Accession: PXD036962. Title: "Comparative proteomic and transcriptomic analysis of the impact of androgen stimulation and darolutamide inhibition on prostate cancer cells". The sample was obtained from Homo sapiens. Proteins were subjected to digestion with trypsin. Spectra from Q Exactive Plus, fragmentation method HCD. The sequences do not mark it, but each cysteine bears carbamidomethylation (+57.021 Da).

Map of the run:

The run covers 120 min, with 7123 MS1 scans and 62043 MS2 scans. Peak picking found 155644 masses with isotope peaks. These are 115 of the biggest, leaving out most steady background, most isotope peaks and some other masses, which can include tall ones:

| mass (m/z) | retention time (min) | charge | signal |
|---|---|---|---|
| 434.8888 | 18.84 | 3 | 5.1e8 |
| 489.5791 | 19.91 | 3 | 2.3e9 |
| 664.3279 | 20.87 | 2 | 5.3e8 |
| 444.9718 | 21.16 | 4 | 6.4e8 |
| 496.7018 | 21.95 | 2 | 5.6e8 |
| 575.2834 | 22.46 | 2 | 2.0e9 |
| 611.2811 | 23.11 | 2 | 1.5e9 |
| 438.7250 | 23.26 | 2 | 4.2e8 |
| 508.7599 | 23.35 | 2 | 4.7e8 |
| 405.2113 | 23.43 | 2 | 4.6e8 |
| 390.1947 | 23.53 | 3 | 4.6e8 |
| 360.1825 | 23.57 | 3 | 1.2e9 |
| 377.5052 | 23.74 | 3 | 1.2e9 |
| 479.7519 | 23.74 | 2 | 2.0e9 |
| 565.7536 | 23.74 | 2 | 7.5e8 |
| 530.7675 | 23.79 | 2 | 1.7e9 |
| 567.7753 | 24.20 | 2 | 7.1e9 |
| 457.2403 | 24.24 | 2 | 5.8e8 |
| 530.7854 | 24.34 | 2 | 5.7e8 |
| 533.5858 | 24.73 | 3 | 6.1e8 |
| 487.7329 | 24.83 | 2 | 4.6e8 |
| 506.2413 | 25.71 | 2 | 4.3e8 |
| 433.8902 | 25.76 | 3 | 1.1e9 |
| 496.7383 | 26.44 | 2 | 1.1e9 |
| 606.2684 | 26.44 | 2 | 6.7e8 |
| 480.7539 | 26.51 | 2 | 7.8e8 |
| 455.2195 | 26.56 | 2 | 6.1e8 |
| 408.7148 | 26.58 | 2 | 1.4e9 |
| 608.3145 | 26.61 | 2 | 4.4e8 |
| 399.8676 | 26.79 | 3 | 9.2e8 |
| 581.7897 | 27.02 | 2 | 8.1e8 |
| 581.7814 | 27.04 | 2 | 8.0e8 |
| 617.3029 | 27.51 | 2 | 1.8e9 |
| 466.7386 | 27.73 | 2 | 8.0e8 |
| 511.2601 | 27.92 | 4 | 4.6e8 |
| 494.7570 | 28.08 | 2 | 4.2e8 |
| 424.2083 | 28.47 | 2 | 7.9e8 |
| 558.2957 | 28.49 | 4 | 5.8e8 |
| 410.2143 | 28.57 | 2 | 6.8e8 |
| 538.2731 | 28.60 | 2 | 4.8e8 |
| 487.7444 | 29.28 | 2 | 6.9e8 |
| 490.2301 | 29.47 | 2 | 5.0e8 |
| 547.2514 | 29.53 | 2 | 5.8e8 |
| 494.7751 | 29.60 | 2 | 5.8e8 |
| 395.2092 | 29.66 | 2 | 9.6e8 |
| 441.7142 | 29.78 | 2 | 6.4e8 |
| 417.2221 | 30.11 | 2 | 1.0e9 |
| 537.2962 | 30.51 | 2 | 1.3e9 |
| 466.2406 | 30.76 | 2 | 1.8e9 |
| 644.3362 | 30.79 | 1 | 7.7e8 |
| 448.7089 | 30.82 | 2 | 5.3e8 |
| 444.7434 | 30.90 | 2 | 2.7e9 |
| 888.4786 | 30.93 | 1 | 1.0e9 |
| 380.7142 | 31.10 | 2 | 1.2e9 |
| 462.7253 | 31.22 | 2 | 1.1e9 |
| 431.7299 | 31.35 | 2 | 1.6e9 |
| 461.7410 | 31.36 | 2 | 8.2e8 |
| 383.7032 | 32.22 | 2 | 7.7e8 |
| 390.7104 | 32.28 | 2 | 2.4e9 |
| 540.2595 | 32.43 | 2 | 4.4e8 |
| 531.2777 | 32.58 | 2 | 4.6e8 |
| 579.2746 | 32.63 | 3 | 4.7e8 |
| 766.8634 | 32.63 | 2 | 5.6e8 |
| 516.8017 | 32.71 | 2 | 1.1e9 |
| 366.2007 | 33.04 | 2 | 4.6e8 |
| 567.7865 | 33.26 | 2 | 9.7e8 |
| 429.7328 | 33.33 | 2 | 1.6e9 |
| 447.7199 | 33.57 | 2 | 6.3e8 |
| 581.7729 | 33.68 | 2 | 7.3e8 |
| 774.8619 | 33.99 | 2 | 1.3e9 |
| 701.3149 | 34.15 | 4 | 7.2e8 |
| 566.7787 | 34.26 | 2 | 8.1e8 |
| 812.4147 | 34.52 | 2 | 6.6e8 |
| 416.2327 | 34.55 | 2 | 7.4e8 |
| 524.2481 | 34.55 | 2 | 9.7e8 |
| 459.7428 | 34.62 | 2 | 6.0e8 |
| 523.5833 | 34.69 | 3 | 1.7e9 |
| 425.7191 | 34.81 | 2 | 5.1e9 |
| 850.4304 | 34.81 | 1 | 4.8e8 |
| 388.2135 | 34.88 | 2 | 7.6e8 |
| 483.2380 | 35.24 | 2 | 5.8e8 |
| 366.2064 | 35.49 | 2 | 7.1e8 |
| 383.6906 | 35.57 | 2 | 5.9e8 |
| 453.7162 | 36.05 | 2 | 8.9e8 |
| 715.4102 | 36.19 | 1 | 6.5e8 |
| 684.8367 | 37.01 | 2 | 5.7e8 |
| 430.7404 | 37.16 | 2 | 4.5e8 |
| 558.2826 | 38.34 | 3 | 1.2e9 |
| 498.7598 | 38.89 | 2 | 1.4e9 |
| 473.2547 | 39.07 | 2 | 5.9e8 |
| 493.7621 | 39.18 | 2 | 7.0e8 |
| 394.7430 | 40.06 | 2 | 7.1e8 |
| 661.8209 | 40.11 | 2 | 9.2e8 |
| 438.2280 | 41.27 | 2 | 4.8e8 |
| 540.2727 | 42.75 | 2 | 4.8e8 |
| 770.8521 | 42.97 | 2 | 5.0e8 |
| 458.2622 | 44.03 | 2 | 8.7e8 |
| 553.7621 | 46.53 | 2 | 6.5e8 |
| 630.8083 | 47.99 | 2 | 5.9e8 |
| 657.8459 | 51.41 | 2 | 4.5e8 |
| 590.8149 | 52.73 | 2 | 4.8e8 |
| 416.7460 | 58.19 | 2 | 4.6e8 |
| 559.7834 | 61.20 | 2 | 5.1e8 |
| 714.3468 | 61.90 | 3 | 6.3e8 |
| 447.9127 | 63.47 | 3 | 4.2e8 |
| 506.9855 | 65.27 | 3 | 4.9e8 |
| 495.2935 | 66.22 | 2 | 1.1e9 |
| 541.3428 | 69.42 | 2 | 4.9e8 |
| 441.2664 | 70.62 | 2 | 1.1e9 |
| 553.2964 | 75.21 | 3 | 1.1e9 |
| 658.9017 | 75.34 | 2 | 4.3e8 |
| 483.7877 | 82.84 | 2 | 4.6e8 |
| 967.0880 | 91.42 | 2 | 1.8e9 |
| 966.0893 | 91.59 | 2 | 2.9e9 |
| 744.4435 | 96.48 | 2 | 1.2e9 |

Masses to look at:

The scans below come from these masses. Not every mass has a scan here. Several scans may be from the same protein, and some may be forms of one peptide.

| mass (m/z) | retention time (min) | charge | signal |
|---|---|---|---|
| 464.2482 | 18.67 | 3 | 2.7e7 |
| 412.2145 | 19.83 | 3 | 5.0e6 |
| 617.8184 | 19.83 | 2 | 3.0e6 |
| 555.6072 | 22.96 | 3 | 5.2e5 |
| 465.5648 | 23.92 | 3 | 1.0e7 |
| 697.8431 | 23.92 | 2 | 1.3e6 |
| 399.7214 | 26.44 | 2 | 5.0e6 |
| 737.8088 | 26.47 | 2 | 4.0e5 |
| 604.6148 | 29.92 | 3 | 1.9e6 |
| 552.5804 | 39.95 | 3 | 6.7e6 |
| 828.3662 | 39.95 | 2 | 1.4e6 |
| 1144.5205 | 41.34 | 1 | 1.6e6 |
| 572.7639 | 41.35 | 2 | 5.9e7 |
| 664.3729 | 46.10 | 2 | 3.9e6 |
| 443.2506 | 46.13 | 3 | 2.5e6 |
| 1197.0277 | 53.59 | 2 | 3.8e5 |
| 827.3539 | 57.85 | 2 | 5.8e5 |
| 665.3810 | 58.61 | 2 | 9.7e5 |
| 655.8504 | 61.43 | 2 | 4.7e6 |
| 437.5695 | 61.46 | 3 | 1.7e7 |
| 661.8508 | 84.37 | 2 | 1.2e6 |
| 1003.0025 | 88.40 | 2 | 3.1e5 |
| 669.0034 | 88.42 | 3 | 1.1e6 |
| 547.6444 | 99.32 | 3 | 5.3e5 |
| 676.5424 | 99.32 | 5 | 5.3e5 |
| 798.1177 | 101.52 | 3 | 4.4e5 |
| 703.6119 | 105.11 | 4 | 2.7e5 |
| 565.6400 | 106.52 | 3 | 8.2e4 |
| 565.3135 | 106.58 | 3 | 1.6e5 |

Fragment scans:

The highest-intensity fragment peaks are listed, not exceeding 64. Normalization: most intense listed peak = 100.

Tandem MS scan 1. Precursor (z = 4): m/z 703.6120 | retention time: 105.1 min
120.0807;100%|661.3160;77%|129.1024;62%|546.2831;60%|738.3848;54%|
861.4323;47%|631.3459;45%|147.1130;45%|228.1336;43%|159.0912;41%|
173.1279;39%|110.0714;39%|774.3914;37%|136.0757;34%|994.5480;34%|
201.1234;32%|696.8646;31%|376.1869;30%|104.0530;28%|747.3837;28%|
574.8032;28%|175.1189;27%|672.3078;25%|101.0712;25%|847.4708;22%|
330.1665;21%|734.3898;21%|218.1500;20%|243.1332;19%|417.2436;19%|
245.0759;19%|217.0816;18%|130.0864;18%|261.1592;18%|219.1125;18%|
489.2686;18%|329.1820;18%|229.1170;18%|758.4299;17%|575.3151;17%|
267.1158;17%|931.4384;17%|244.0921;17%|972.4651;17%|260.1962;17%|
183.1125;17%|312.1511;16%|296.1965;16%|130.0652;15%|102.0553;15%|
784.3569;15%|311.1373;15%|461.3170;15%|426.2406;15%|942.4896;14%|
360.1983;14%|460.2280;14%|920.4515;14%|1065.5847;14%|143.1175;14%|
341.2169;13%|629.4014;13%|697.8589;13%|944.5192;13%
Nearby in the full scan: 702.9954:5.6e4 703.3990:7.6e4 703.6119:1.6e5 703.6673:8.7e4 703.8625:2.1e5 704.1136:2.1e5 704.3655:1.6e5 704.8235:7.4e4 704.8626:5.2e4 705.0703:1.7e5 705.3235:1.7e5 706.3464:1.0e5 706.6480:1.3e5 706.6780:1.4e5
Putative peptide: KQDIGDILHQIMTITDQSLDEAQAK
Est. probability: 90%
Could also be: -
Protein: Pre-B-cell leukemia transcription factor 3 (PBX3, P40426)
Marked peaks:
ion	m/z
b2-H2O++	120.0807
y6	661.3160
y1-H2O	129.1024
y5	546.2831
b13-H2O++	738.3848
y8	861.4323
b11++	631.3459
y1	147.1130
imm H	110.0714
y7	774.3914
y2-NH3	201.1234
b12++	696.8646
imm M	104.0530
b13++	747.3837
b10++	574.8032
imm Q	101.0712
int ITD	330.1665
y2	218.1500
y4	417.2436
int DE	245.0759
int TD	217.0816
y1-NH3	130.0864
y3-NH3	329.1820
int DI	229.1170
int QD	244.0921
y9-NH3	972.4651
int ITD-H2O	312.1511
imm E	102.0553
Looks chimeric with: LNLAFIANLFNR (2+), giving y1 175.1189, b2 228.1336, b3 341.2169, y6 734.3898, y7 847.4708, y8 994.5480, y9 1065.5847

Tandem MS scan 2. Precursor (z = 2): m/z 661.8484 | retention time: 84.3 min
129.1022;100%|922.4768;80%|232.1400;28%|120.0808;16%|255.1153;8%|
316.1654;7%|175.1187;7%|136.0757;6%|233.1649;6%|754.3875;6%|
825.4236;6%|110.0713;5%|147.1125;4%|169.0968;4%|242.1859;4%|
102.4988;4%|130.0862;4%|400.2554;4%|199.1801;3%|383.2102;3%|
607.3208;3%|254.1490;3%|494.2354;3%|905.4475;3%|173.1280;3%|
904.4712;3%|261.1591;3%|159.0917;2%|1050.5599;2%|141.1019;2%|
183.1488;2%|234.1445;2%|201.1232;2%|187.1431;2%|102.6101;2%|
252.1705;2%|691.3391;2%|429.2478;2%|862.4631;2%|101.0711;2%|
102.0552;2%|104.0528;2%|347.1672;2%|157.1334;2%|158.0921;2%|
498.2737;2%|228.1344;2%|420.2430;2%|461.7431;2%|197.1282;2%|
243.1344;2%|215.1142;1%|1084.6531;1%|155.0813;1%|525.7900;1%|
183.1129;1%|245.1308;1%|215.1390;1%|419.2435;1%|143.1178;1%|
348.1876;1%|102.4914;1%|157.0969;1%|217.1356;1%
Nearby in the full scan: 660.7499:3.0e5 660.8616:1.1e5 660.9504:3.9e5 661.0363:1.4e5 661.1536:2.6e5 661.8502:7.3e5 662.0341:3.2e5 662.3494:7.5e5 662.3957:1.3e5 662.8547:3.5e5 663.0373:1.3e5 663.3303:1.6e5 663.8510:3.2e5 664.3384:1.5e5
Putative peptide: [Formyl]-MLKPAFIFDGR
Est. probability: 85%
Could also be: anything else (confidence 15%)
Protein: UDP-glucose 6-dehydrogenase (UGDH, O60701)
Marked peaks:
ion	m/z
y8	922.4768
y2	232.1400
imm F	120.0808
b2-H2O	255.1153
int PAF	316.1654
y1	175.1187
int FI-CO	233.1649
y6	754.3875
y7	825.4236
int PA	169.0968
int LK	242.1859
b3-H2O	383.2102
y5	607.3208
y4	494.2354
y8-NH3	905.4475
y8-H2O	904.4712
int FI	261.1591
int PA-CO	141.1019
int PAFIFD	691.3391
int PAFI	429.2478
imm M	104.0528
y3	347.1672
y1-NH3	158.0921
b4	498.2737
y8++	461.7431
y2-NH3	215.1142
y9++	525.7900
a2	245.1308

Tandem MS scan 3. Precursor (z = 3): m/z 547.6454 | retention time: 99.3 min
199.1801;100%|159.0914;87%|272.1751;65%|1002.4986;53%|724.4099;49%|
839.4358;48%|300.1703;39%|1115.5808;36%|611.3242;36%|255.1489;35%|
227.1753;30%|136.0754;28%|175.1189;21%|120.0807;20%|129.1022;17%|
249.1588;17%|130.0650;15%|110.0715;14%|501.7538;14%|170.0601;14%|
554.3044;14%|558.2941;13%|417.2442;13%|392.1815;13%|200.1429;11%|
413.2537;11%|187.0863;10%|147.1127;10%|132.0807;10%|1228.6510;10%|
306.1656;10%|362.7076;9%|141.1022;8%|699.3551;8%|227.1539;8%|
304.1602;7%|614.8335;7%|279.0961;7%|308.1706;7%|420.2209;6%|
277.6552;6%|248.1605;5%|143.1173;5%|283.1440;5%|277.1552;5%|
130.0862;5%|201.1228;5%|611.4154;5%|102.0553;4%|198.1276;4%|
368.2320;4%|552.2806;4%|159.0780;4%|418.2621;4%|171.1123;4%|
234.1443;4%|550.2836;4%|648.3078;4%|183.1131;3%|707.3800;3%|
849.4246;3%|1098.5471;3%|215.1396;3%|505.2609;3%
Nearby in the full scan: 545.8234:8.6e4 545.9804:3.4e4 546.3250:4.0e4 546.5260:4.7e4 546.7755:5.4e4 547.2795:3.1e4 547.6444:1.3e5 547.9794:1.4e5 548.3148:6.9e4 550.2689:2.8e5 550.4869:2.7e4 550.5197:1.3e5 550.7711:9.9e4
Putative peptide: LLWLLYDLGHLER
Est. probability: 99%
Could also be: -
Protein: Menin (MEN1, O00255)
Marked peaks:
ion	m/z
a2	199.1801
imm W	159.0914
int LW-CO	272.1751
y8	1002.4986
y6	724.4099
y7	839.4358
int LW	300.1703
y9	1115.5808
y5	611.3242
b2	227.1753
imm Y	136.0754
y1	175.1189
int LY-CO	249.1588
imm H	110.0715
y8++	501.7538
y4	554.3044
y9++	558.2941
y3	417.2442
int LYD	392.1815
b3	413.2537
y5++	306.1656
y6++	362.7076
y2	304.1602
y10++	614.8335
int YD	279.0961
int LGH	308.1706
y7++	420.2209
y4++	277.6552
int LG-CO	143.1173
int LY	277.1552
imm E	102.0553
int LG	171.1123
y6-NH3	707.3800
y9-NH3	1098.5471
int LLYD	505.2609

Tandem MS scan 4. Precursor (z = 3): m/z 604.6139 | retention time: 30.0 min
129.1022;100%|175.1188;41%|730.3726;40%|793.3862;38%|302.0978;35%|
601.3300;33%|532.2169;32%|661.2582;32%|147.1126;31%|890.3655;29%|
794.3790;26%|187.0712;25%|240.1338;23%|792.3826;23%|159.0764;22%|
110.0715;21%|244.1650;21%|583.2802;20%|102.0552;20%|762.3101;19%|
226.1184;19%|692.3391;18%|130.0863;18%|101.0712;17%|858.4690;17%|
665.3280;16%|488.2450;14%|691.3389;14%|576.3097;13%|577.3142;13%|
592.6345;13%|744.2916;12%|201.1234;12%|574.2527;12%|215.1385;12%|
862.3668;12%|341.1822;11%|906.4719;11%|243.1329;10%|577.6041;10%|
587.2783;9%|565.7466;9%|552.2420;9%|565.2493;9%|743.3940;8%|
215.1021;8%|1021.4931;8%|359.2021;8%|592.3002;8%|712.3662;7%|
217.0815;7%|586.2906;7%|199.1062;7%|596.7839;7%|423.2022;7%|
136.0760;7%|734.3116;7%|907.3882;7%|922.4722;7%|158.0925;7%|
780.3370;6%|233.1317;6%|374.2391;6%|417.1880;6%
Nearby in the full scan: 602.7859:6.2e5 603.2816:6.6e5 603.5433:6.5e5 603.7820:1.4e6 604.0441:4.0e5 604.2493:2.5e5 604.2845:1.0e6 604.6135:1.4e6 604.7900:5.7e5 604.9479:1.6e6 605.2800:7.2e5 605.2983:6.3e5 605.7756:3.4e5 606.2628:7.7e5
Putative peptide: RMEDETQKELETM[Oxidation]R
Est. probability: 99%
Could also be: -
Protein: Phosphatidylinositol transfer protein beta isoform (PITPNB, P48739)
Marked peaks:
ion	m/z
y1	175.1188
y6-CH4SO	730.3726
y5-CH4SO	601.3300
b4	532.2169
b5	661.2582
b7	890.3655
y6	794.3790
prec-CH4SO+++	583.2802
imm E	102.0552
b6	762.3101
imm Q	101.0712
y7-CH4SO	858.4690
y5	665.3280
y4-CH4SO	488.2450
b6-H2O	744.2916
b9++	574.2527
a7	862.3668
b9-NH3++	565.7466
y4	552.2420
b9-H2O++	565.2493
y3-CH4SO	359.2021
y3	423.2022
a6	734.3116
y7	922.4722
y1-NH3	158.0925
b3	417.1880
Looks chimeric with: DADLTDTAQTR (2+), giving b2 187.0712, b3 302.0978, y5 576.3097, y6 691.3389, y7 792.3826

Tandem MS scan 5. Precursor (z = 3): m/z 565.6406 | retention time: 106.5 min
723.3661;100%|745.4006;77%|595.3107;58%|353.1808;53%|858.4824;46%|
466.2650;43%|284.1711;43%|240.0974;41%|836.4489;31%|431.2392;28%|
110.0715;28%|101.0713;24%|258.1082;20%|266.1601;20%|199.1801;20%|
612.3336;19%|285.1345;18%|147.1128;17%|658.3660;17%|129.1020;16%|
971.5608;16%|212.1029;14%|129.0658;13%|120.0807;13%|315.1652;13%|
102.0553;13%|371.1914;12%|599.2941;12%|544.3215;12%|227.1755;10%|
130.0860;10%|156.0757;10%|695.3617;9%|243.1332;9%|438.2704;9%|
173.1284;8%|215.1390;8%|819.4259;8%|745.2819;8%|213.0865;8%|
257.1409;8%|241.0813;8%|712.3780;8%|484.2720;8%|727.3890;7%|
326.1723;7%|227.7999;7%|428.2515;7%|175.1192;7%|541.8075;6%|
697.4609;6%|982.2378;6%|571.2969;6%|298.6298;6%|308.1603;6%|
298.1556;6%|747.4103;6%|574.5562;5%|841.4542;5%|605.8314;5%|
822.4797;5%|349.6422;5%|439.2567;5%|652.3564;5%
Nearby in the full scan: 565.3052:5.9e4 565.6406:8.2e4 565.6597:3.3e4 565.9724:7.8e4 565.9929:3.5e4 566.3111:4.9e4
Putative peptide: [Gln->pyro-Glu]-QEIIEQLLSNIFHK
Est. probability: 99%
Could also be: -
Protein: Serine/threonine-protein phosphatase 6 regulatory subunit 3 (PPP6R3, Q5H9R7)
Marked peaks:
ion	m/z
y6	745.4006
int IEQ-H2O	353.1808
y7	858.4824
y2	284.1711
y3	431.2392
imm H	110.0715
imm Q	101.0713
y2-H2O	266.1601
y1	147.1128
y5	658.3660
y1-H2O	129.1020
y8	971.5608
imm F	120.0807
int LSN	315.1652
imm E	102.0553
int IEQ	371.1914
y4	544.3215
y1-NH3	130.0860
b7-H2O	819.4259
a2	213.0865
b2	241.0813
int IIEQ	484.2720
y6-H2O	727.3890
a3	326.1723
int LLSN	428.2515
y9-NH3++	541.8075
y7-NH3	841.4542
y10-H2O++	605.8314

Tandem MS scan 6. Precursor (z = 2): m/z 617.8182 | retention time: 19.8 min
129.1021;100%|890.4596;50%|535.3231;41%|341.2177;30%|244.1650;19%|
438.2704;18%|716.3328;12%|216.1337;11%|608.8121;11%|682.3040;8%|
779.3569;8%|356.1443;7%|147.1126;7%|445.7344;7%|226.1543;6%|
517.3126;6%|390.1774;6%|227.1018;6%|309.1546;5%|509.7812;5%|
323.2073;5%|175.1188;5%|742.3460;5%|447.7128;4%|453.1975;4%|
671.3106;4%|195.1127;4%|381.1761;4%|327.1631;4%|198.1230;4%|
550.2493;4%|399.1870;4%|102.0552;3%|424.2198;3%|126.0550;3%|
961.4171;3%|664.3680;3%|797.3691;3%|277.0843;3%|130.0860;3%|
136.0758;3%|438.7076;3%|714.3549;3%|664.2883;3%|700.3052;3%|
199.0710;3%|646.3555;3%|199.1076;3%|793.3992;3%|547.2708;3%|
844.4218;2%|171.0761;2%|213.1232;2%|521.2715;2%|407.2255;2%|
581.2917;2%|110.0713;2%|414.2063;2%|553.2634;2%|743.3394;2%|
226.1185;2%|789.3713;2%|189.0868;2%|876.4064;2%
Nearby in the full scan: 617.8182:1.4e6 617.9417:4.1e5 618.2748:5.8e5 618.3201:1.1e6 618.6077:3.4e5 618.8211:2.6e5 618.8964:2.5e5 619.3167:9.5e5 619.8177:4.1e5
Putative peptide: ESKPEEPPPPK
Est. probability: 99%
Could also be: -
Protein: Menin (MEN1, O00255)
Marked peaks:
ion	m/z
y1-H2O	129.1021
y8	890.4596
y5	535.3231
y3	341.2177
y2	244.1650
y4	438.2704
int SK	216.1337
prec-H2O++	608.8121
b6-H2O	682.3040
b7-H2O	779.3569
int PEE	356.1443
y1	147.1126
y8++	445.7344
y2-H2O	226.1543
b7-H2O++	390.1774
int PE	227.1018
y9++	509.7812
y3-H2O	323.2073
b8++	447.7128
int PEEP	453.1975
int PP	195.1127
b3-H2O	327.1631
int SK-H2O	198.1230
int PEEPP	550.2493
b7++	399.1870
a1	102.0552
b4-H2O	424.2198
y6	664.3680
b7	797.3691
y1-NH3	130.0860
b8-H2O++	438.7076
b2-H2O	199.0710
y6-H2O	646.3555
int PE-CO	199.1076
b5-H2O	553.2634
a2	189.0868
b8-H2O	876.4064

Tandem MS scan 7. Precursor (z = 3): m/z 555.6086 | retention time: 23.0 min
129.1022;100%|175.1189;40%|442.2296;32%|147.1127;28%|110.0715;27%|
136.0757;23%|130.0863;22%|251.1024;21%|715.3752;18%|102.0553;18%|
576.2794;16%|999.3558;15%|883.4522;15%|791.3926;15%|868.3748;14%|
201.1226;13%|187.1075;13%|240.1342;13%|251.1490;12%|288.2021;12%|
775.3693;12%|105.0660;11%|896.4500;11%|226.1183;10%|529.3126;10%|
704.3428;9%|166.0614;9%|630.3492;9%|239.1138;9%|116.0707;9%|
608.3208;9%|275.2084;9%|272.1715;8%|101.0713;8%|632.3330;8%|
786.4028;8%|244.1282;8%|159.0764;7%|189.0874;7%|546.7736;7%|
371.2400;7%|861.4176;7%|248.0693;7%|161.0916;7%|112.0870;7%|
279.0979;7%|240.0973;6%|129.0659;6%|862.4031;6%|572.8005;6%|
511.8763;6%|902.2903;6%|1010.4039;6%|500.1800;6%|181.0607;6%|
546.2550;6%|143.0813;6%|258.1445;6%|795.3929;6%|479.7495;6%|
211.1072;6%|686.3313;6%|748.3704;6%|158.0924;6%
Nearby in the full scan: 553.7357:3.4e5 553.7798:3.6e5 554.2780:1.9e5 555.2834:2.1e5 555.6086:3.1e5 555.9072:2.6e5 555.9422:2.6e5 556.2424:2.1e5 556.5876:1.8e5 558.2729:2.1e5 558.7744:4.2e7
Putative peptide: STNM[Oxidation]ASVDKGESAPVR
Est. probability: 90%
Could also be: DKYEPAAVSEQGDKK (confidence 5%)
The evidence is split between these peptides.
Protein: Histone-lysine N-methyltransferase SETDB1 (SETDB1, Q15047)
Marked peaks for the first candidate:
ion	m/z
y1	175.1189
y7	715.3752
imm E	102.0553
y5	529.3126
y12++	608.3208
b2	189.0874
y3	371.2400
a2	161.0916
imm R-NH3	112.0870
y11++	572.8005
y9++	479.7495
y1-NH3	158.0924

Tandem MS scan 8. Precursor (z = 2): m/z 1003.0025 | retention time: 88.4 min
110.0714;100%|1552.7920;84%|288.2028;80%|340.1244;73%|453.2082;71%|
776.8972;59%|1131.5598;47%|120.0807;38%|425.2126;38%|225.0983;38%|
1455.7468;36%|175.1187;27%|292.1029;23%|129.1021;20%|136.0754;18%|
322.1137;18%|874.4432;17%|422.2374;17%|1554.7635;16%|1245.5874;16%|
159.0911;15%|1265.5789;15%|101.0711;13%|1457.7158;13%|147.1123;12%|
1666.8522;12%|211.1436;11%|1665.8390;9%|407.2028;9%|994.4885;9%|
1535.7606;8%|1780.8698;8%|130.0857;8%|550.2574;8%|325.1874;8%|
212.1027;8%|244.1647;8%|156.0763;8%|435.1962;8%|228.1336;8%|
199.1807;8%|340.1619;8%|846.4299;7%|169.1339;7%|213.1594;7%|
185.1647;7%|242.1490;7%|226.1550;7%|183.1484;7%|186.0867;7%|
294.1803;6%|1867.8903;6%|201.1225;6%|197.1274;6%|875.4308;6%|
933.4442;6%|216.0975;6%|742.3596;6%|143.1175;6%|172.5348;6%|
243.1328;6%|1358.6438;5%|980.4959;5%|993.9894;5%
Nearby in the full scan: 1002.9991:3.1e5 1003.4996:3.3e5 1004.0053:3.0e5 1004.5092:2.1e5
Putative peptide: HSDLPPLNPTSWWADLR
Est. probability: 99%
Could also be: -
Protein: Protein spinster homolog 1 (SPNS1, Q9H2V7)
Marked peaks:
ion	m/z
imm H	110.0714
y13	1552.7920
y2	288.2028
b3	340.1244
b4	453.2082
y13++	776.8972
y9	1131.5598
a4	425.2126
b2	225.0983
y12	1455.7468
y1	175.1187
b3-H2O	322.1137
b8	874.4432
int PPLN	422.2374
y10	1245.5874
imm W	159.0911
int LP	211.1436
prec-NH3++	994.4885
y13-NH3	1535.7606
y15	1780.8698
b5	550.2574
int PLN	325.1874
int NP	212.1027
b4-H2O	435.1962
int LN	228.1336
y6	846.4299
int LP-CO	183.1484
y7	933.4442
prec-H2O++	993.9894

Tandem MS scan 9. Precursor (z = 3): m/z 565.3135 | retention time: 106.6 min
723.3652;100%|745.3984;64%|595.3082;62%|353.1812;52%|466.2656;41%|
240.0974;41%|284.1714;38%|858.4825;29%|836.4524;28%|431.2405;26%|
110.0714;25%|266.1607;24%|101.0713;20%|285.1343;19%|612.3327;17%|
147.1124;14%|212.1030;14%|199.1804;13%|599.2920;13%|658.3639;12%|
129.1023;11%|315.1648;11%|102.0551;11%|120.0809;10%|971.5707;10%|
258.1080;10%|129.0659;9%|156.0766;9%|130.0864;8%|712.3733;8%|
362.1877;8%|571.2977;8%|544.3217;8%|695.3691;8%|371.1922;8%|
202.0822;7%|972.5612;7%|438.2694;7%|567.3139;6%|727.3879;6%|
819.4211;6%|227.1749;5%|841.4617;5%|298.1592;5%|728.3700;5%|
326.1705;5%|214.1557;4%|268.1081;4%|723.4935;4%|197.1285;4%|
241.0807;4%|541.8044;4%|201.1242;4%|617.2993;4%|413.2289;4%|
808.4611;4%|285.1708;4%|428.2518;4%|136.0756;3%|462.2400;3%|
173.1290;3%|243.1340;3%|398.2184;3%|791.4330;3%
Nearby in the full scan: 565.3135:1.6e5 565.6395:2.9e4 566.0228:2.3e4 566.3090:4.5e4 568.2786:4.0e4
Putative peptide: unidentified

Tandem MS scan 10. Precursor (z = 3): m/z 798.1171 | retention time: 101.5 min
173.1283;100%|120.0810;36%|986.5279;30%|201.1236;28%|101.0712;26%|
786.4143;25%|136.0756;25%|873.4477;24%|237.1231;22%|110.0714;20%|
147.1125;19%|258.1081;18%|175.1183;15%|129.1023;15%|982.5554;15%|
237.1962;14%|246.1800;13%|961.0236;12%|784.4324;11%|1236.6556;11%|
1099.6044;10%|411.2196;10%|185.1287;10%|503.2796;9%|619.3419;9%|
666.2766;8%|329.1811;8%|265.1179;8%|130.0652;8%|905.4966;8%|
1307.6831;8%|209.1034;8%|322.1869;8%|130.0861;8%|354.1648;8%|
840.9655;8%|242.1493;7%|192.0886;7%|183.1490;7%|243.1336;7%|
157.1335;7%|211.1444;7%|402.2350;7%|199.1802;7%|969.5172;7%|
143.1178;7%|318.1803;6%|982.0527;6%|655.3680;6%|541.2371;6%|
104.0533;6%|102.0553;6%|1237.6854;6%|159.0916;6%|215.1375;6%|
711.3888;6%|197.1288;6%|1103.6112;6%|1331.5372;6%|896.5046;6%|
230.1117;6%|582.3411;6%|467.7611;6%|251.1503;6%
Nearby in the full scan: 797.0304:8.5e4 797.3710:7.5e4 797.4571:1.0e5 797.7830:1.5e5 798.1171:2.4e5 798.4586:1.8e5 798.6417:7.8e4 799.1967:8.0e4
Putative peptide: no reliable match

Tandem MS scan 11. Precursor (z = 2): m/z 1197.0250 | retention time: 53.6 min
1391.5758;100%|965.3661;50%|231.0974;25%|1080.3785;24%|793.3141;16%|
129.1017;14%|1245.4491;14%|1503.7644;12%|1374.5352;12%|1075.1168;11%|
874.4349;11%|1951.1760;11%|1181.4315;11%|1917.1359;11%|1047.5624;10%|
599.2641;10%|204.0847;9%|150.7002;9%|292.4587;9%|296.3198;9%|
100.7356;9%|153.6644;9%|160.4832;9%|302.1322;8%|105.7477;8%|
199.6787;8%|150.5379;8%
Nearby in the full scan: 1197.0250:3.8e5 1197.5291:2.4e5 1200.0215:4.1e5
Putative peptide: TEAQSLDSAVPLTN[Deamidated]GDTEDDADK
Est. probability: 90%
Could also be: -
Protein: Ankyrin repeat domain-containing protein 10 (ANKRD10, Q9NXR5)
Marked peaks:
ion	m/z
y13	1391.5758
y9	965.3661
b2	231.0974
y10	1080.3785
y7	793.3141
y1-H2O	129.1017
y13-NH3	1374.5352
y11	1181.4315
int PLTN[Deamidated]GD	599.2641
b3	302.1322

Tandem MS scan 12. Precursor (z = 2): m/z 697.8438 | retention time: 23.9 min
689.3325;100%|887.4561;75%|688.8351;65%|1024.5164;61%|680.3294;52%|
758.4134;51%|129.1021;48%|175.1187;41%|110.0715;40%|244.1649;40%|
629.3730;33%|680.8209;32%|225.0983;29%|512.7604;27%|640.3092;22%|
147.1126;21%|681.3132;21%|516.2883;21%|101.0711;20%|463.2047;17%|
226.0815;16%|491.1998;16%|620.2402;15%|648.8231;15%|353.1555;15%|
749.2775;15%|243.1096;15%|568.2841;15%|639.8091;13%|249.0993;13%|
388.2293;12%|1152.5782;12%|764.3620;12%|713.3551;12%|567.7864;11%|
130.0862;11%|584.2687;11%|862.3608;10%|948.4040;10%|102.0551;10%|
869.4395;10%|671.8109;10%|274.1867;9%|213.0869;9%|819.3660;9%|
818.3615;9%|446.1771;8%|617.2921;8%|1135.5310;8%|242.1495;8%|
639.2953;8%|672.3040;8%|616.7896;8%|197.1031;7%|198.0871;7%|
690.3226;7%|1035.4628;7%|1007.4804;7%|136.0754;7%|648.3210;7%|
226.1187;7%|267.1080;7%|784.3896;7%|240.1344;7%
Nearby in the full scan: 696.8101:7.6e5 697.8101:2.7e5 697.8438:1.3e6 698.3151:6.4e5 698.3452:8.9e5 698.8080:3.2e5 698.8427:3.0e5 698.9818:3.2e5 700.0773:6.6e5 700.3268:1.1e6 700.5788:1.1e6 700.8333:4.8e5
Putative peptide: QNQHEELQNVR
Est. probability: 99%
Could also be: -
Protein: Atlastin-2 (ATL2, Q8NHH9)
Marked peaks:
ion	m/z
prec-NH3++	689.3325
y7	887.4561
prec-H2O++	688.8351
y8	1024.5164
y6	758.4134
y1	175.1187
imm H	110.0715
y5	629.3730
b2-H2O	225.0983
y8++	512.7604
y4	516.2883
a1	101.0711
b2-NH3	226.0815
b4-NH3	491.1998
b5-NH3	620.2402
b3-H2O	353.1555
b6-NH3	749.2775
b2	243.1096
y9-H2O++ isotope	568.2841
int HE-H2O	249.0993
y3	388.2293
y9	1152.5782
y9-H2O++	567.7864
b7-NH3	862.3608
imm E	102.0551
y7-H2O	869.4395
y2	274.1867
int LQ	242.1495
y8-NH3	1007.4804
int HE	267.1080

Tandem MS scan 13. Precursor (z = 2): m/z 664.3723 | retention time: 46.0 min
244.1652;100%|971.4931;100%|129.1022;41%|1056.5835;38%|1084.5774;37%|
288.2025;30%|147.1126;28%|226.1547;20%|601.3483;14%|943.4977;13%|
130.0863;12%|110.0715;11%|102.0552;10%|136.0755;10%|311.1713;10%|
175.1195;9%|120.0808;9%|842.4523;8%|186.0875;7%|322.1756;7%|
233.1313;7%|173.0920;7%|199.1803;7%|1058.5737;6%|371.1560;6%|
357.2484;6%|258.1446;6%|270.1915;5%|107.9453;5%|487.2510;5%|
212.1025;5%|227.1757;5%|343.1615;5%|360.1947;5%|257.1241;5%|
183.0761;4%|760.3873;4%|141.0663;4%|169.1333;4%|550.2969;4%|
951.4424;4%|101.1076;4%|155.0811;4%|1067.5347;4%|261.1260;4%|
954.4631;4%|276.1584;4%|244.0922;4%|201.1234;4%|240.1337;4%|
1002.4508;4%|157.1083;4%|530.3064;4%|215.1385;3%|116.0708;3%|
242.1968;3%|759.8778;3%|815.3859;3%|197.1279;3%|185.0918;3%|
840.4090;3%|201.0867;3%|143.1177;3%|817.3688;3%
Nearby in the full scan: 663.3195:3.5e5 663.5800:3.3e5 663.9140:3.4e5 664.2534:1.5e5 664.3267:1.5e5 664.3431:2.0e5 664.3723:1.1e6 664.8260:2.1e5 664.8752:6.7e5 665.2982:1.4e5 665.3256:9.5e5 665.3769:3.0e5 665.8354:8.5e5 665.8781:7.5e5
Putative peptide: RIPYAPSGEIPK
Est. probability: 99%
Could also be: -
Protein: UDP-glucose 6-dehydrogenase (UGDH, O60701)
Marked peaks:
ion	m/z
y2	244.1652
b9	971.4931
y1-H2O	129.1022
a10	1056.5835
b10	1084.5774
y1	147.1126
y2-H2O	226.1547
b5	601.3483
y9-H2O	943.4977
y1-NH3	130.0863
imm E	102.0552
imm Y	136.0755
b8	842.4523
int PSGE	371.1560
y3	357.2484
b2	270.1915
imm K	101.1076
b9-NH3	954.4631
b4	530.3064
a2	242.1968
int PS	185.0918

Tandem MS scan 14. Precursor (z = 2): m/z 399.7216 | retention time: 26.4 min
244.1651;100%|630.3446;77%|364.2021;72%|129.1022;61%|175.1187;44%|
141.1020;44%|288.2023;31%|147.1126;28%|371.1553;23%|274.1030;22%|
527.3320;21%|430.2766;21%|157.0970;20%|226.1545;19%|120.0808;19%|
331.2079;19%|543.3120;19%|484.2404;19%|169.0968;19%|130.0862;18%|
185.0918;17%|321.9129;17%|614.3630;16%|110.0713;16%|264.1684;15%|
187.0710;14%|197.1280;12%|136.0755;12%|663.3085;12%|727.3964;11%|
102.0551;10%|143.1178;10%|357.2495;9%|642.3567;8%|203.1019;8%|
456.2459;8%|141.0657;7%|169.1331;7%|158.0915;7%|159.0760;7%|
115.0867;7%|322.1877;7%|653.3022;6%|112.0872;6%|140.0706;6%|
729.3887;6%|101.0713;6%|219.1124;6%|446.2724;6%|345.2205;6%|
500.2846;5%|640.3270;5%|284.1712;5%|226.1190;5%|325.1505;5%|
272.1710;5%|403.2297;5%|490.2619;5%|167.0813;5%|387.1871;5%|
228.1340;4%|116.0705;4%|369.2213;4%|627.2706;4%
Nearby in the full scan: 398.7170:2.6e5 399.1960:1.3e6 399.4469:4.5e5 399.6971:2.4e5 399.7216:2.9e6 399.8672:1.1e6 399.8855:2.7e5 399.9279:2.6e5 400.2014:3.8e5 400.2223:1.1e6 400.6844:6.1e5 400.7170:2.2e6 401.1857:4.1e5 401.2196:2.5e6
Relative to scan 13, the neutral mass is about 529.30 Da lighter. The peaks in common include scan 13's y1, y2 and y3.
Putative peptide: APSGEIPK
Est. probability: 99%
Could also be: -
Protein: UDP-glucose 6-dehydrogenase (UGDH, O60701)
Marked peaks:
ion	m/z
y2	244.1651
y6	630.3446
y7++	364.2021
y1-H2O	129.1022
a2	141.1020
y1	147.1126
int PSGE	371.1553
int SGE	274.1030
y2-H2O	226.1545
y5	543.3120
int PSGEI	484.2404
b2	169.0968
y1-NH3	130.0862
y7	727.3964
imm E	102.0551
y3	357.2495
int SGEI	387.1871
a3	228.1340

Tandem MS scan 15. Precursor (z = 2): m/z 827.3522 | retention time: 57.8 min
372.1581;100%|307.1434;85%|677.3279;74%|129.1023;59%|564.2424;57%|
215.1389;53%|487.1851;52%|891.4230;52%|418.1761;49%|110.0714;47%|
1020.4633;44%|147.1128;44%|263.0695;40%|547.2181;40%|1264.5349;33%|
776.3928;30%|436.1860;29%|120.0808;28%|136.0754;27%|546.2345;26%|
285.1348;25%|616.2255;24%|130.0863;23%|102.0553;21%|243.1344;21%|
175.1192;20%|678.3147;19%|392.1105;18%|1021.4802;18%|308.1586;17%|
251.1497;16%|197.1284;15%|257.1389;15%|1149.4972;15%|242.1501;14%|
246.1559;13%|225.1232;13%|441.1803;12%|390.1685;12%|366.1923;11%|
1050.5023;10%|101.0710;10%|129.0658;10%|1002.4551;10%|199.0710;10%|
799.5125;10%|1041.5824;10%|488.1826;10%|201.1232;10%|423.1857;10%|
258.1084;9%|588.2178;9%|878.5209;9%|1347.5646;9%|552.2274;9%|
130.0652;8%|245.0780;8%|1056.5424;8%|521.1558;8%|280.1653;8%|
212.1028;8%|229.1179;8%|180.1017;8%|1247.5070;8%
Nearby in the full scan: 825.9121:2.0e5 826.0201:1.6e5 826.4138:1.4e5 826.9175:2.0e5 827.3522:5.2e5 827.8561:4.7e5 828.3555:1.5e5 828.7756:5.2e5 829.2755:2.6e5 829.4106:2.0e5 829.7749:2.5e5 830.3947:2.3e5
Putative peptide: ELM[Oxidation]DEEDVLQECK
Est. probability: 99%
Could also be: -
Protein: Serine/threonine-protein phosphatase 6 regulatory subunit 3 (PPP6R3, Q5H9R7)
Marked peaks:
ion	m/z
b3-H2O	372.1581
y2	307.1434
y5	677.3279
y1-H2O	129.1023
y4	564.2424
a2	215.1389
b4-H2O	487.1851
y7	891.4230
y3-H2O	418.1761
y8	1020.4633
y1	147.1128
int M[Oxidation]D	263.0695
y4-NH3	547.2181
y10	1264.5349
y6	776.3928
y3	436.1860
y4-H2O	546.2345
b5-H2O	616.2255
y1-NH3	130.0863
a1	102.0553
b2	243.1344
int M[Oxidation]DE	392.1105
int LQ	242.1501
b2-H2O	225.1232
b3	390.1685
imm Q	101.0710
y8-H2O	1002.4551
int QE	258.1084
b11	1347.5646
int DE	245.0780
int M[Oxidation]DEE	521.1558
y10-NH3	1247.5070

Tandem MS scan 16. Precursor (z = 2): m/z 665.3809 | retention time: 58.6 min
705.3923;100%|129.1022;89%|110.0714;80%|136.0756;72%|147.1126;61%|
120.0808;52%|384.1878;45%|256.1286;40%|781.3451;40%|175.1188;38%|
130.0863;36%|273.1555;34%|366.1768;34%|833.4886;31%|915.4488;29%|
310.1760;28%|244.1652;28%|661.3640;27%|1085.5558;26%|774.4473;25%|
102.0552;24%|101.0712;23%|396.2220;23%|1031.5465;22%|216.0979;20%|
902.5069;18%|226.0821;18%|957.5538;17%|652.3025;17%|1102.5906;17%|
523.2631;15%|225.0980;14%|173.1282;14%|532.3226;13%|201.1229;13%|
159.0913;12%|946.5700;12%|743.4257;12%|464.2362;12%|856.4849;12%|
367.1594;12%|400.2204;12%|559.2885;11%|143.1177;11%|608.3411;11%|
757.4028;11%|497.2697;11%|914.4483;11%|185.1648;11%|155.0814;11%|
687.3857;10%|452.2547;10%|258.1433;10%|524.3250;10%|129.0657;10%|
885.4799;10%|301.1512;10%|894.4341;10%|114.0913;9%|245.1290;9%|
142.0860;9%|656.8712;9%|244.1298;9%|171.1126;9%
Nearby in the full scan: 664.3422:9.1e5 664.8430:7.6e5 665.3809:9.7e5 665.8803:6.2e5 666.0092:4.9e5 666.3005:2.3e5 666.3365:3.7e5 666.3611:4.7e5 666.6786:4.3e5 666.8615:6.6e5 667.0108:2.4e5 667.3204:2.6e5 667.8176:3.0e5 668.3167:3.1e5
Putative peptide: [Formyl]-LNQLKPGLQYK
Est. probability: 90%
Could also be: -
Protein: Interleukin enhancer-binding factor 3 (ILF3, Q12906)
Marked peaks:
ion	m/z
y6	705.3923
y1-H2O	129.1022
imm Y	136.0756
y1	147.1126
b3	384.1878
b2	256.1286
y1-NH3	130.0863
b3-H2O	366.1768
y7	833.4886
y2	310.1760
imm Q	101.0712
int PGLQ	396.2220
y8	946.5700
b3-NH3	367.1594
int PGLQY	559.2885
y5	608.3411
b4	497.2697
a1	114.0913
b1	142.0860
prec-NH3++	656.8712

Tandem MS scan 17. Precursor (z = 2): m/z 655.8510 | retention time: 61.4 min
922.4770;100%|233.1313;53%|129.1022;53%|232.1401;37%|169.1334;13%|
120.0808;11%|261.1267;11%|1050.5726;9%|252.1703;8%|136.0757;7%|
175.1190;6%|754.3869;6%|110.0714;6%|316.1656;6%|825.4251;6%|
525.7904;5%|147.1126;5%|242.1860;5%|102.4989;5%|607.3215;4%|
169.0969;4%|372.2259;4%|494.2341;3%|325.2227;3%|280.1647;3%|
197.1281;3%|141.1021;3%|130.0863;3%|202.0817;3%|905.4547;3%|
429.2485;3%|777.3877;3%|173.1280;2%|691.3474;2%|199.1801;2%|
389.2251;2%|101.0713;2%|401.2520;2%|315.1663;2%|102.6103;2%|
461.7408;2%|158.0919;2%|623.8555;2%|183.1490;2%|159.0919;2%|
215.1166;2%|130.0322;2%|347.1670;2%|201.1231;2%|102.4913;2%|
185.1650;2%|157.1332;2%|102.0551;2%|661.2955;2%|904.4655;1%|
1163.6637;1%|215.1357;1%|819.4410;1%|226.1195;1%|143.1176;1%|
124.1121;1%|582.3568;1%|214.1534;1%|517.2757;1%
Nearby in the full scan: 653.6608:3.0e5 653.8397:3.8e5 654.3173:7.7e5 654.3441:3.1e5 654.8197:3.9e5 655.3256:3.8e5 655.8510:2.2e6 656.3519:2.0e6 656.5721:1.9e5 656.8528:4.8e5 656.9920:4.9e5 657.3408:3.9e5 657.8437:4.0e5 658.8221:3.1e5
Against scan 2, the neutral mass is about 11.99 Da lighter. The peaks in common include that scan's y3, y4, y5, y6, y7, y8, y8++ and y9++.
Putative peptide: M[Oxidation]LKPAFIFDGR
Est. probability: 99%
Could also be: -
Protein: UDP-glucose 6-dehydrogenase (UGDH, O60701)
Marked peaks:
ion	m/z
y8	922.4770
a2	233.1313
y2	232.1401
imm F	120.0808
b2	261.1267
y9	1050.5726
y1	175.1190
y6	754.3869
int PAF	316.1656
y7	825.4251
y9++	525.7904
int LK	242.1860
y5	607.3215
int PA	169.0969
y4	494.2341
b3-CH4SO	325.2227
b2-CH4SO	197.1281
int PA-CO	141.1021
y8-NH3	905.4547
int PAFI	429.2485
int PAFIFD	691.3474
b3	389.2251
y8++	461.7408
y1-NH3	158.0919
y2-NH3	215.1166
y3	347.1670
y8-H2O	904.4655
y10	1163.6637
y9-NH3++	517.2757

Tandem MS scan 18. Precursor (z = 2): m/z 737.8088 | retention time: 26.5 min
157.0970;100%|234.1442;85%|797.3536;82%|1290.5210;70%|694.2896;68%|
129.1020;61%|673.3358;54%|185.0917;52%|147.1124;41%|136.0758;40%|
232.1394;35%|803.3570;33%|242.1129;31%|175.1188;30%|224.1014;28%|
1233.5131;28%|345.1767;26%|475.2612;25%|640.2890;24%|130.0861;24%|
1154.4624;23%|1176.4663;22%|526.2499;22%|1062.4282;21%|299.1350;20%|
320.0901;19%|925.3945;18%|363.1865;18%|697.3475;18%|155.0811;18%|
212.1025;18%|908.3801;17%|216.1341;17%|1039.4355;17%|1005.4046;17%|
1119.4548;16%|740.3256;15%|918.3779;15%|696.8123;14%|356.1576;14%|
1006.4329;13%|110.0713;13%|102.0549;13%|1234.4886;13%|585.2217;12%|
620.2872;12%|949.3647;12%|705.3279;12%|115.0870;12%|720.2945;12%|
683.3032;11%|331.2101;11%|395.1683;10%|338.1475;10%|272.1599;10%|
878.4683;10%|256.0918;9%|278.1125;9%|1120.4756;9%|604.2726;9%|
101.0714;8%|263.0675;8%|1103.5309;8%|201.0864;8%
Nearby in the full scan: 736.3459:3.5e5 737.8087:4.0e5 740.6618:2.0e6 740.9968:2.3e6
Putative peptide: SPGGGGGSDYNYESK
Est. probability: 99%
Could also be: -
Protein: Interleukin enhancer-binding factor 3 (ILF3, Q12906)
Marked peaks:
ion	m/z
a2	157.0970
y2	234.1442
y13	1290.5210
y14++	694.2896
y1-H2O	129.1020
b2	185.0917
y1	147.1124
imm Y	136.0758
y6	803.3570
b3	242.1129
b3-H2O	224.1014
y12	1233.5131
y3-H2O	345.1767
y5	640.2890
y1-NH3	130.0861
y11	1176.4663
y4	526.2499
y9	1062.4282
b4	299.1350
y3	363.1865
int PG	155.0811
int PGG	212.1025
y2-H2O	216.1341
y8	1005.4046
y10	1119.4548
y7	918.3779
b5	356.1576
imm E	102.0549
b11	949.3647
b6-H2O	395.1683
b5-H2O	338.1475
int YN	278.1125

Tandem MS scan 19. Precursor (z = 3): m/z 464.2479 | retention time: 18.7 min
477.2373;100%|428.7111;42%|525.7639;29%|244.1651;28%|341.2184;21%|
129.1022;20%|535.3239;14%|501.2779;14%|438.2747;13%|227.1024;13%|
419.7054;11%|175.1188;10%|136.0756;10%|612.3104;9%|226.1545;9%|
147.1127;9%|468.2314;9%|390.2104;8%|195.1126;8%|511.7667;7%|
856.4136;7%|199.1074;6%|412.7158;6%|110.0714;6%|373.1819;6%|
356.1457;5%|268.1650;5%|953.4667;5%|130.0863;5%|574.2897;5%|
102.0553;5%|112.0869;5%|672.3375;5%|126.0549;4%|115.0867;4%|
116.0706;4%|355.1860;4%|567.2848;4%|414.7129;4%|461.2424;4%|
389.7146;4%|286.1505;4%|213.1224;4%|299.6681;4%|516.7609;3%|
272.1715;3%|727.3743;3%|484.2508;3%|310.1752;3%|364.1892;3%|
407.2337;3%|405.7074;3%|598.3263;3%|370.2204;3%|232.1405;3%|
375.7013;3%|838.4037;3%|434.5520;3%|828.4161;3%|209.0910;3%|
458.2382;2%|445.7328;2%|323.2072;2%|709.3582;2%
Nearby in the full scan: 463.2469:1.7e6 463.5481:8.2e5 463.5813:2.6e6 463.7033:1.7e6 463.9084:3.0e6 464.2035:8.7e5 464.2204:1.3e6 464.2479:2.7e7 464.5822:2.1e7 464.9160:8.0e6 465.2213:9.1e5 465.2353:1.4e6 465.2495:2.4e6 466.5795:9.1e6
Against scan 6, the neutral mass is about 156.10 Da heavier. Shared peaks include that scan's y1, y2, y3, y4, y5 and y8++. Shifted by that mass, divided by the ion's charge: scan 6's b7 to 953.4667 (b8 here), b7++ to 477.2373 (b8++ here), b8++ to 525.7639 (b9++ here).
Putative peptide: RESKPEEPPPPK
Est. probability: 99%
Could also be: -
Protein: Menin (MEN1, O00255)
Marked peaks:
ion	m/z
b8++	477.2373
b7++	428.7111
b9++	525.7639
y2	244.1651
y3	341.2184
y1-H2O	129.1022
y5	535.3239
b4	501.2779
y4	438.2747
int PE	227.1024
b7-H2O++	419.7054
y2-H2O	226.1545
y1	147.1127
b8-H2O++	468.2314
int PP	195.1126
b7	856.4136
int PE-CO	199.1074
b3	373.1819
int PEE	356.1457
y5++	268.1650
b8	953.4667
y1-NH3	130.0863
b10++	574.2897
imm E	102.0553
imm R-NH3	112.0869
b6-H2O++	355.1860
b2	286.1505
b5++	299.6681
b9-H2O++	516.7609
b6	727.3743
b4-NH3	484.2508
b6++	364.1892
b5	598.3263
b7-H2O	838.4037
a7	828.4161
int PE-H2O	209.0910
y8++	445.7328
y3-H2O	323.2072
b6-H2O	709.3582

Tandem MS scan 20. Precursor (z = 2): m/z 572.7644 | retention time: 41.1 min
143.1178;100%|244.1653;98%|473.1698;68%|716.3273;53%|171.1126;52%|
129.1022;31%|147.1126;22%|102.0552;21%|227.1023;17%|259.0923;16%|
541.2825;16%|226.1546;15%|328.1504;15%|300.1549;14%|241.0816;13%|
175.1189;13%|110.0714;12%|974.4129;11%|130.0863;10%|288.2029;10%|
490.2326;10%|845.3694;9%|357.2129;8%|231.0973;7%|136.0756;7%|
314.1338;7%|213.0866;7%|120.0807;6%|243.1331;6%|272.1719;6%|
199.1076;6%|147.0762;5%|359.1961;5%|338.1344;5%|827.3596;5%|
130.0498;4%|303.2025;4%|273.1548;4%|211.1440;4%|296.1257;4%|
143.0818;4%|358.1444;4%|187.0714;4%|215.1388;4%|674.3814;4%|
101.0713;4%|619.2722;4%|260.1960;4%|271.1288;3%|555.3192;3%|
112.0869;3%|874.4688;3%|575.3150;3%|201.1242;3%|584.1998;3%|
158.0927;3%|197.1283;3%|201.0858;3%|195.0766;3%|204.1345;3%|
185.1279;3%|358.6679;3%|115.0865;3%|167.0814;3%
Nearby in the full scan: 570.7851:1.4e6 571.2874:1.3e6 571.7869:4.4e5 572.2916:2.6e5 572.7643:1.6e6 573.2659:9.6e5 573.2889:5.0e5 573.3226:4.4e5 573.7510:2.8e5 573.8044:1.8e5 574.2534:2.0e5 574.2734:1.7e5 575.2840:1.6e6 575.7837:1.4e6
Putative peptide: GLEEPEMDPK
Est. probability: 99%
Could also be: -
Protein: Heterogeneous nuclear ribonucleoprotein U-like protein 2 (HNRNPUL2, Q1KMD3)
Marked peaks:
ion	m/z
a2	143.1178
y2	244.1653
int PEMD	473.1698
y6	716.3273
b2	171.1126
y1-H2O	129.1022
y1	147.1126
imm E	102.0552
int EP	227.1023
int EE	259.0923
y2-H2O	226.1546
b3	300.1549
int EE-H2O	241.0816
y8	974.4129
y1-NH3	130.0863
y4	490.2326
y7	845.3694
int EE-CO	231.0973
int DP	213.0866
int LE	243.1331
int EP-CO	199.1076
y3	359.1961
y7-H2O	827.3596
int PEM	358.1444
int LE-CO	215.1388
y5	619.2722
y6++	358.6679

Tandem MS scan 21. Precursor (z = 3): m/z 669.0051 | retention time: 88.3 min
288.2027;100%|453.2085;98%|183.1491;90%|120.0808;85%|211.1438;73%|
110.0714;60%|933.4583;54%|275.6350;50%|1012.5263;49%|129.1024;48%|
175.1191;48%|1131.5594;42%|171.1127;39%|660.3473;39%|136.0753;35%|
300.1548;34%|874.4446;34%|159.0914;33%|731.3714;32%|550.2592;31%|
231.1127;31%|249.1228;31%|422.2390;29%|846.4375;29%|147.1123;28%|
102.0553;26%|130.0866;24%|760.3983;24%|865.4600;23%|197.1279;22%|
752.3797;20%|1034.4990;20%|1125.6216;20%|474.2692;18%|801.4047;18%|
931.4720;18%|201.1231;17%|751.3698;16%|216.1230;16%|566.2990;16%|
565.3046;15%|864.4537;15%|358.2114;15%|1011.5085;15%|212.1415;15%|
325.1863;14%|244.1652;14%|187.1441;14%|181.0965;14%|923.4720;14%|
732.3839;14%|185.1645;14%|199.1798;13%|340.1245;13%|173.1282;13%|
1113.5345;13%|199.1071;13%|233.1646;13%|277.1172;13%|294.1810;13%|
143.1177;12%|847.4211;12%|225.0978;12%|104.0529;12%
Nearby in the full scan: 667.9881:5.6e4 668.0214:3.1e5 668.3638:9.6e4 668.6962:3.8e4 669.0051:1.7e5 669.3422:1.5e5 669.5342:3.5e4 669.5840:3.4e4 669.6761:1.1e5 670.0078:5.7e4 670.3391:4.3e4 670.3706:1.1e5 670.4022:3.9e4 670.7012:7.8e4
The same neutral mass as scan 8, in a different charge state and at about the same time. Shared peaks include scan 8's b4, b5, b8, y1, y2, y6, y7 and y9.
Putative peptide: HSDLPPLNPTSWWADLR
Est. probability: 99%
Could also be: -
Protein: Protein spinster homolog 1 (SPNS1, Q9H2V7)
Marked peaks:
ion	m/z
y2	288.2027
b4	453.2085
imm H	110.0714
y7	933.4583
b5++	275.6350
y1	175.1191
y9	1131.5594
y5	660.3473
int ADL	300.1548
b8	874.4446
imm W	159.0914
b5	550.2592
int PPLN	422.2390
y6	846.4375
b7	760.3983
y8	1034.4990
y4	474.2692
int PLN	325.1863
b3	340.1245
y9-H2O	1113.5345
b2	225.0978

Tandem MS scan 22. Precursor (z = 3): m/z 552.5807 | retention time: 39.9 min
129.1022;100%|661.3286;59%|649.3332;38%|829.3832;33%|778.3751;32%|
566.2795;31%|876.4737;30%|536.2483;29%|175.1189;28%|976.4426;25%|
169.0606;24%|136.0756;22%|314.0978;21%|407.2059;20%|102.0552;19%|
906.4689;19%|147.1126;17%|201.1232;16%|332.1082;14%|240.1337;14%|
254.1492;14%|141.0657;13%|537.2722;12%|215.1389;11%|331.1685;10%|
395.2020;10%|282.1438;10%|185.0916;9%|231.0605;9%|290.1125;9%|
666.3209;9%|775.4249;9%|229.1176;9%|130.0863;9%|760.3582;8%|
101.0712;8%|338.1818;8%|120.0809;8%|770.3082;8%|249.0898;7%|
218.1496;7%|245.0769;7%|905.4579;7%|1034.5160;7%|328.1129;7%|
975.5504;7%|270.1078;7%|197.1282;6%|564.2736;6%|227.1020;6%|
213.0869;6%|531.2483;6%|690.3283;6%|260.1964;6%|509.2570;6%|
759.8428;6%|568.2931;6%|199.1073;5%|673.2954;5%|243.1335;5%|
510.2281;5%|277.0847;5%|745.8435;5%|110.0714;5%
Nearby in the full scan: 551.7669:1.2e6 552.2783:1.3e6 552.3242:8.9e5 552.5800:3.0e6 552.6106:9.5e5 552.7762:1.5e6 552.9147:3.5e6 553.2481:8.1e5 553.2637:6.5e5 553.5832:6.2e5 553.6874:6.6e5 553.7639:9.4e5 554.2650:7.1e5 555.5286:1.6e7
Putative peptide: M[Oxidation]EDETQKELETMR
Est. probability: 99%
Could also be: -
Protein: Phosphatidylinositol transfer protein beta isoform (PITPNB, P48739)
Marked peaks:
ion	m/z
y5	649.3332
y6	778.3751
y4	536.2483
y1	175.1189
y3	407.2059
imm E	102.0552
y7	906.4689
y6-H2O	760.3582
imm Q	101.0712
a2	249.0898
b3-CH4SO	328.1129
b2-CH4SO	213.0869
prec-CH4SO+++	531.2483
y11++	690.3283
y8-NH3++	509.2570
y9++	568.2931
b2	277.0847
y12-H2O++	745.8435

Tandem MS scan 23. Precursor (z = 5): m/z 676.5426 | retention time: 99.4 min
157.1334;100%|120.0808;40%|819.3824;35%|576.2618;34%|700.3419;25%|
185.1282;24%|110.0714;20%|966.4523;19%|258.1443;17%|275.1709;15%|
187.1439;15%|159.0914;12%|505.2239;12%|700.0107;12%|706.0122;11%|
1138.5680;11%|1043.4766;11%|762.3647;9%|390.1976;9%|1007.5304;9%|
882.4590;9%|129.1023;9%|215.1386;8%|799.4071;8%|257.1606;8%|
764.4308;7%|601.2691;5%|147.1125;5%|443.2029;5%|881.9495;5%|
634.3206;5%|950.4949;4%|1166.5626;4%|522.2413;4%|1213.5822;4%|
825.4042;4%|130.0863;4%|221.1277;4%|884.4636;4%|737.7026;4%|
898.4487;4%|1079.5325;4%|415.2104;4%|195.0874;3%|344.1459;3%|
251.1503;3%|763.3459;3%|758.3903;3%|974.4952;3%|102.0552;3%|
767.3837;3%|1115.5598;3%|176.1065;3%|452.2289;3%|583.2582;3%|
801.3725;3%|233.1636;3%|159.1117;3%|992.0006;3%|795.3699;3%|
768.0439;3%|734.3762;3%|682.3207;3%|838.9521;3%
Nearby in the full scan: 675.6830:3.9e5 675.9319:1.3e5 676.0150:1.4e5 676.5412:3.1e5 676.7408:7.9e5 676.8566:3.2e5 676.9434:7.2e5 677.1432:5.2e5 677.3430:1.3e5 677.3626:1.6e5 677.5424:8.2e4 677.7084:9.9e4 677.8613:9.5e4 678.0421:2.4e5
Putative peptide: AIFTGHSAVVEDVAWHLLHESLFGSVADDQK
Est. probability: 90%
Could also be: -
Protein: Histone-binding protein RBBP7 (RBBP7, Q16576)
Marked peaks:
ion	m/z
a2	157.1334
imm F	120.0808
y8	819.3824
y5	576.2618
b2	185.1282
imm H	110.0714
y9	966.4523
y2-NH3	258.1443
y2	275.1709
imm W	159.0914
y4	505.2239
y7	762.3647
y3	390.1976
y1-H2O	129.1023
y2-H2O	257.1606
y1	147.1125
int FTGH	443.2029
y11	1166.5626
y1-NH3	130.0863
b9	884.4636
y16++	898.4487
y10	1079.5325
int GH	195.0874
int VED	344.1459
int HL	251.1503
imm E	102.0552
b21+++	767.3837
y8-H2O	801.3725

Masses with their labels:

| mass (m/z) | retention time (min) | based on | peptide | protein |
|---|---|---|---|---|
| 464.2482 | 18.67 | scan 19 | RESKPEEPPPPK | MEN1 |
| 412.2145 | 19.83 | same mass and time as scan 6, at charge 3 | ESKPEEPPPPK | MEN1 |
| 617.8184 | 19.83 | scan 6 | ESKPEEPPPPK | MEN1 |
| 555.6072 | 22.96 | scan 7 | STNM[Oxidation]ASVDKGESAPVR | SETDB1 |
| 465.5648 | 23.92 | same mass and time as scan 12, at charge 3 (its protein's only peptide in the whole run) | QNQHEELQNVR | ATL2 (rests on one peptide) |
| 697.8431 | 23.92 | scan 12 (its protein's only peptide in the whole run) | QNQHEELQNVR | ATL2 (rests on one peptide) |
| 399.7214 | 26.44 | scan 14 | APSGEIPK | UGDH |
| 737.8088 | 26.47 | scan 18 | SPGGGGGSDYNYESK | ILF3 |
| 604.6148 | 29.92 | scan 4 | RMEDETQKELETM[Oxidation]R | PITPNB |
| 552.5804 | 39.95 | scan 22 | M[Oxidation]EDETQKELETMR | PITPNB |
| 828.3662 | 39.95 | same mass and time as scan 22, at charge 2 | M[Oxidation]EDETQKELETMR | PITPNB |
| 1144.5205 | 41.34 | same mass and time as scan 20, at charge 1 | GLEEPEMDPK | HNRNPUL2 |
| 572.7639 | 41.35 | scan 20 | GLEEPEMDPK | HNRNPUL2 |
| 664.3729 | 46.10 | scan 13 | RIPYAPSGEIPK | UGDH |
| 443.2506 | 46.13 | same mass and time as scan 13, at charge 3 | RIPYAPSGEIPK | UGDH |
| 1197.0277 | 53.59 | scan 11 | TEAQSLDSAVPLTN[Deamidated]GDTEDDADK | ANKRD10 |
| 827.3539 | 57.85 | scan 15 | ELM[Oxidation]DEEDVLQECK | PPP6R3 |
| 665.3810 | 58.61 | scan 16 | [Formyl]-LNQLKPGLQYK | ILF3 |
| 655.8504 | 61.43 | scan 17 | M[Oxidation]LKPAFIFDGR | UGDH |
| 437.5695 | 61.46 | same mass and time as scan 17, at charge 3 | M[Oxidation]LKPAFIFDGR | UGDH |
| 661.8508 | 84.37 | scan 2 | [Formyl]-MLKPAFIFDGR | UGDH |
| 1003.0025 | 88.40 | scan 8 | HSDLPPLNPTSWWADLR | SPNS1 |
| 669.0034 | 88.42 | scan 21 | HSDLPPLNPTSWWADLR | SPNS1 |
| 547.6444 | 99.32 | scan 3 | LLWLLYDLGHLER | MEN1 |
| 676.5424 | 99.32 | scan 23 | AIFTGHSAVVEDVAWHLLHESLFGSVADDQK | RBBP7 |
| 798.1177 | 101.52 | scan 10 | unassigned | - |
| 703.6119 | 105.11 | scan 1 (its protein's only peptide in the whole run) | KQDIGDILHQIMTITDQSLDEAQAK | PBX3 (rests on one peptide) |
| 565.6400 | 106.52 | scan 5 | [Gln->pyro-Glu]-QEIIEQLLSNIFHK | PPP6R3 |
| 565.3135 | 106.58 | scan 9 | unassigned | - |

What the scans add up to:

- Scans 2, 13, 14 and 17: 3 peptides of UDP-glucose 6-dehydrogenase (UGDH, O60701). These scans cover residues 432-442 and 470-481 of its 494 residues.
- Scans 3, 6 and 19: 3 peptides of Menin (MEN1, O00255). These scans cover residues 263-275 and 485-496 of its 610 residues.
- Scans 4 and 22: 2 peptides of Phosphatidylinositol transfer protein beta isoform (PITPNB, P48739). These scans cover residues 245-258 of its 271 residues.
- Scans 5 and 15: 2 peptides of Serine/threonine-protein phosphatase 6 regulatory subunit 3 (PPP6R3, Q5H9R7). These scans cover residues 26-38 and 245-258 of its 873 residues.
- Scans 16 and 18: 2 peptides of Interleukin enhancer-binding factor 3 (ILF3, Q12906). These scans cover residues 409-419 and 792-806 of its 894 residues.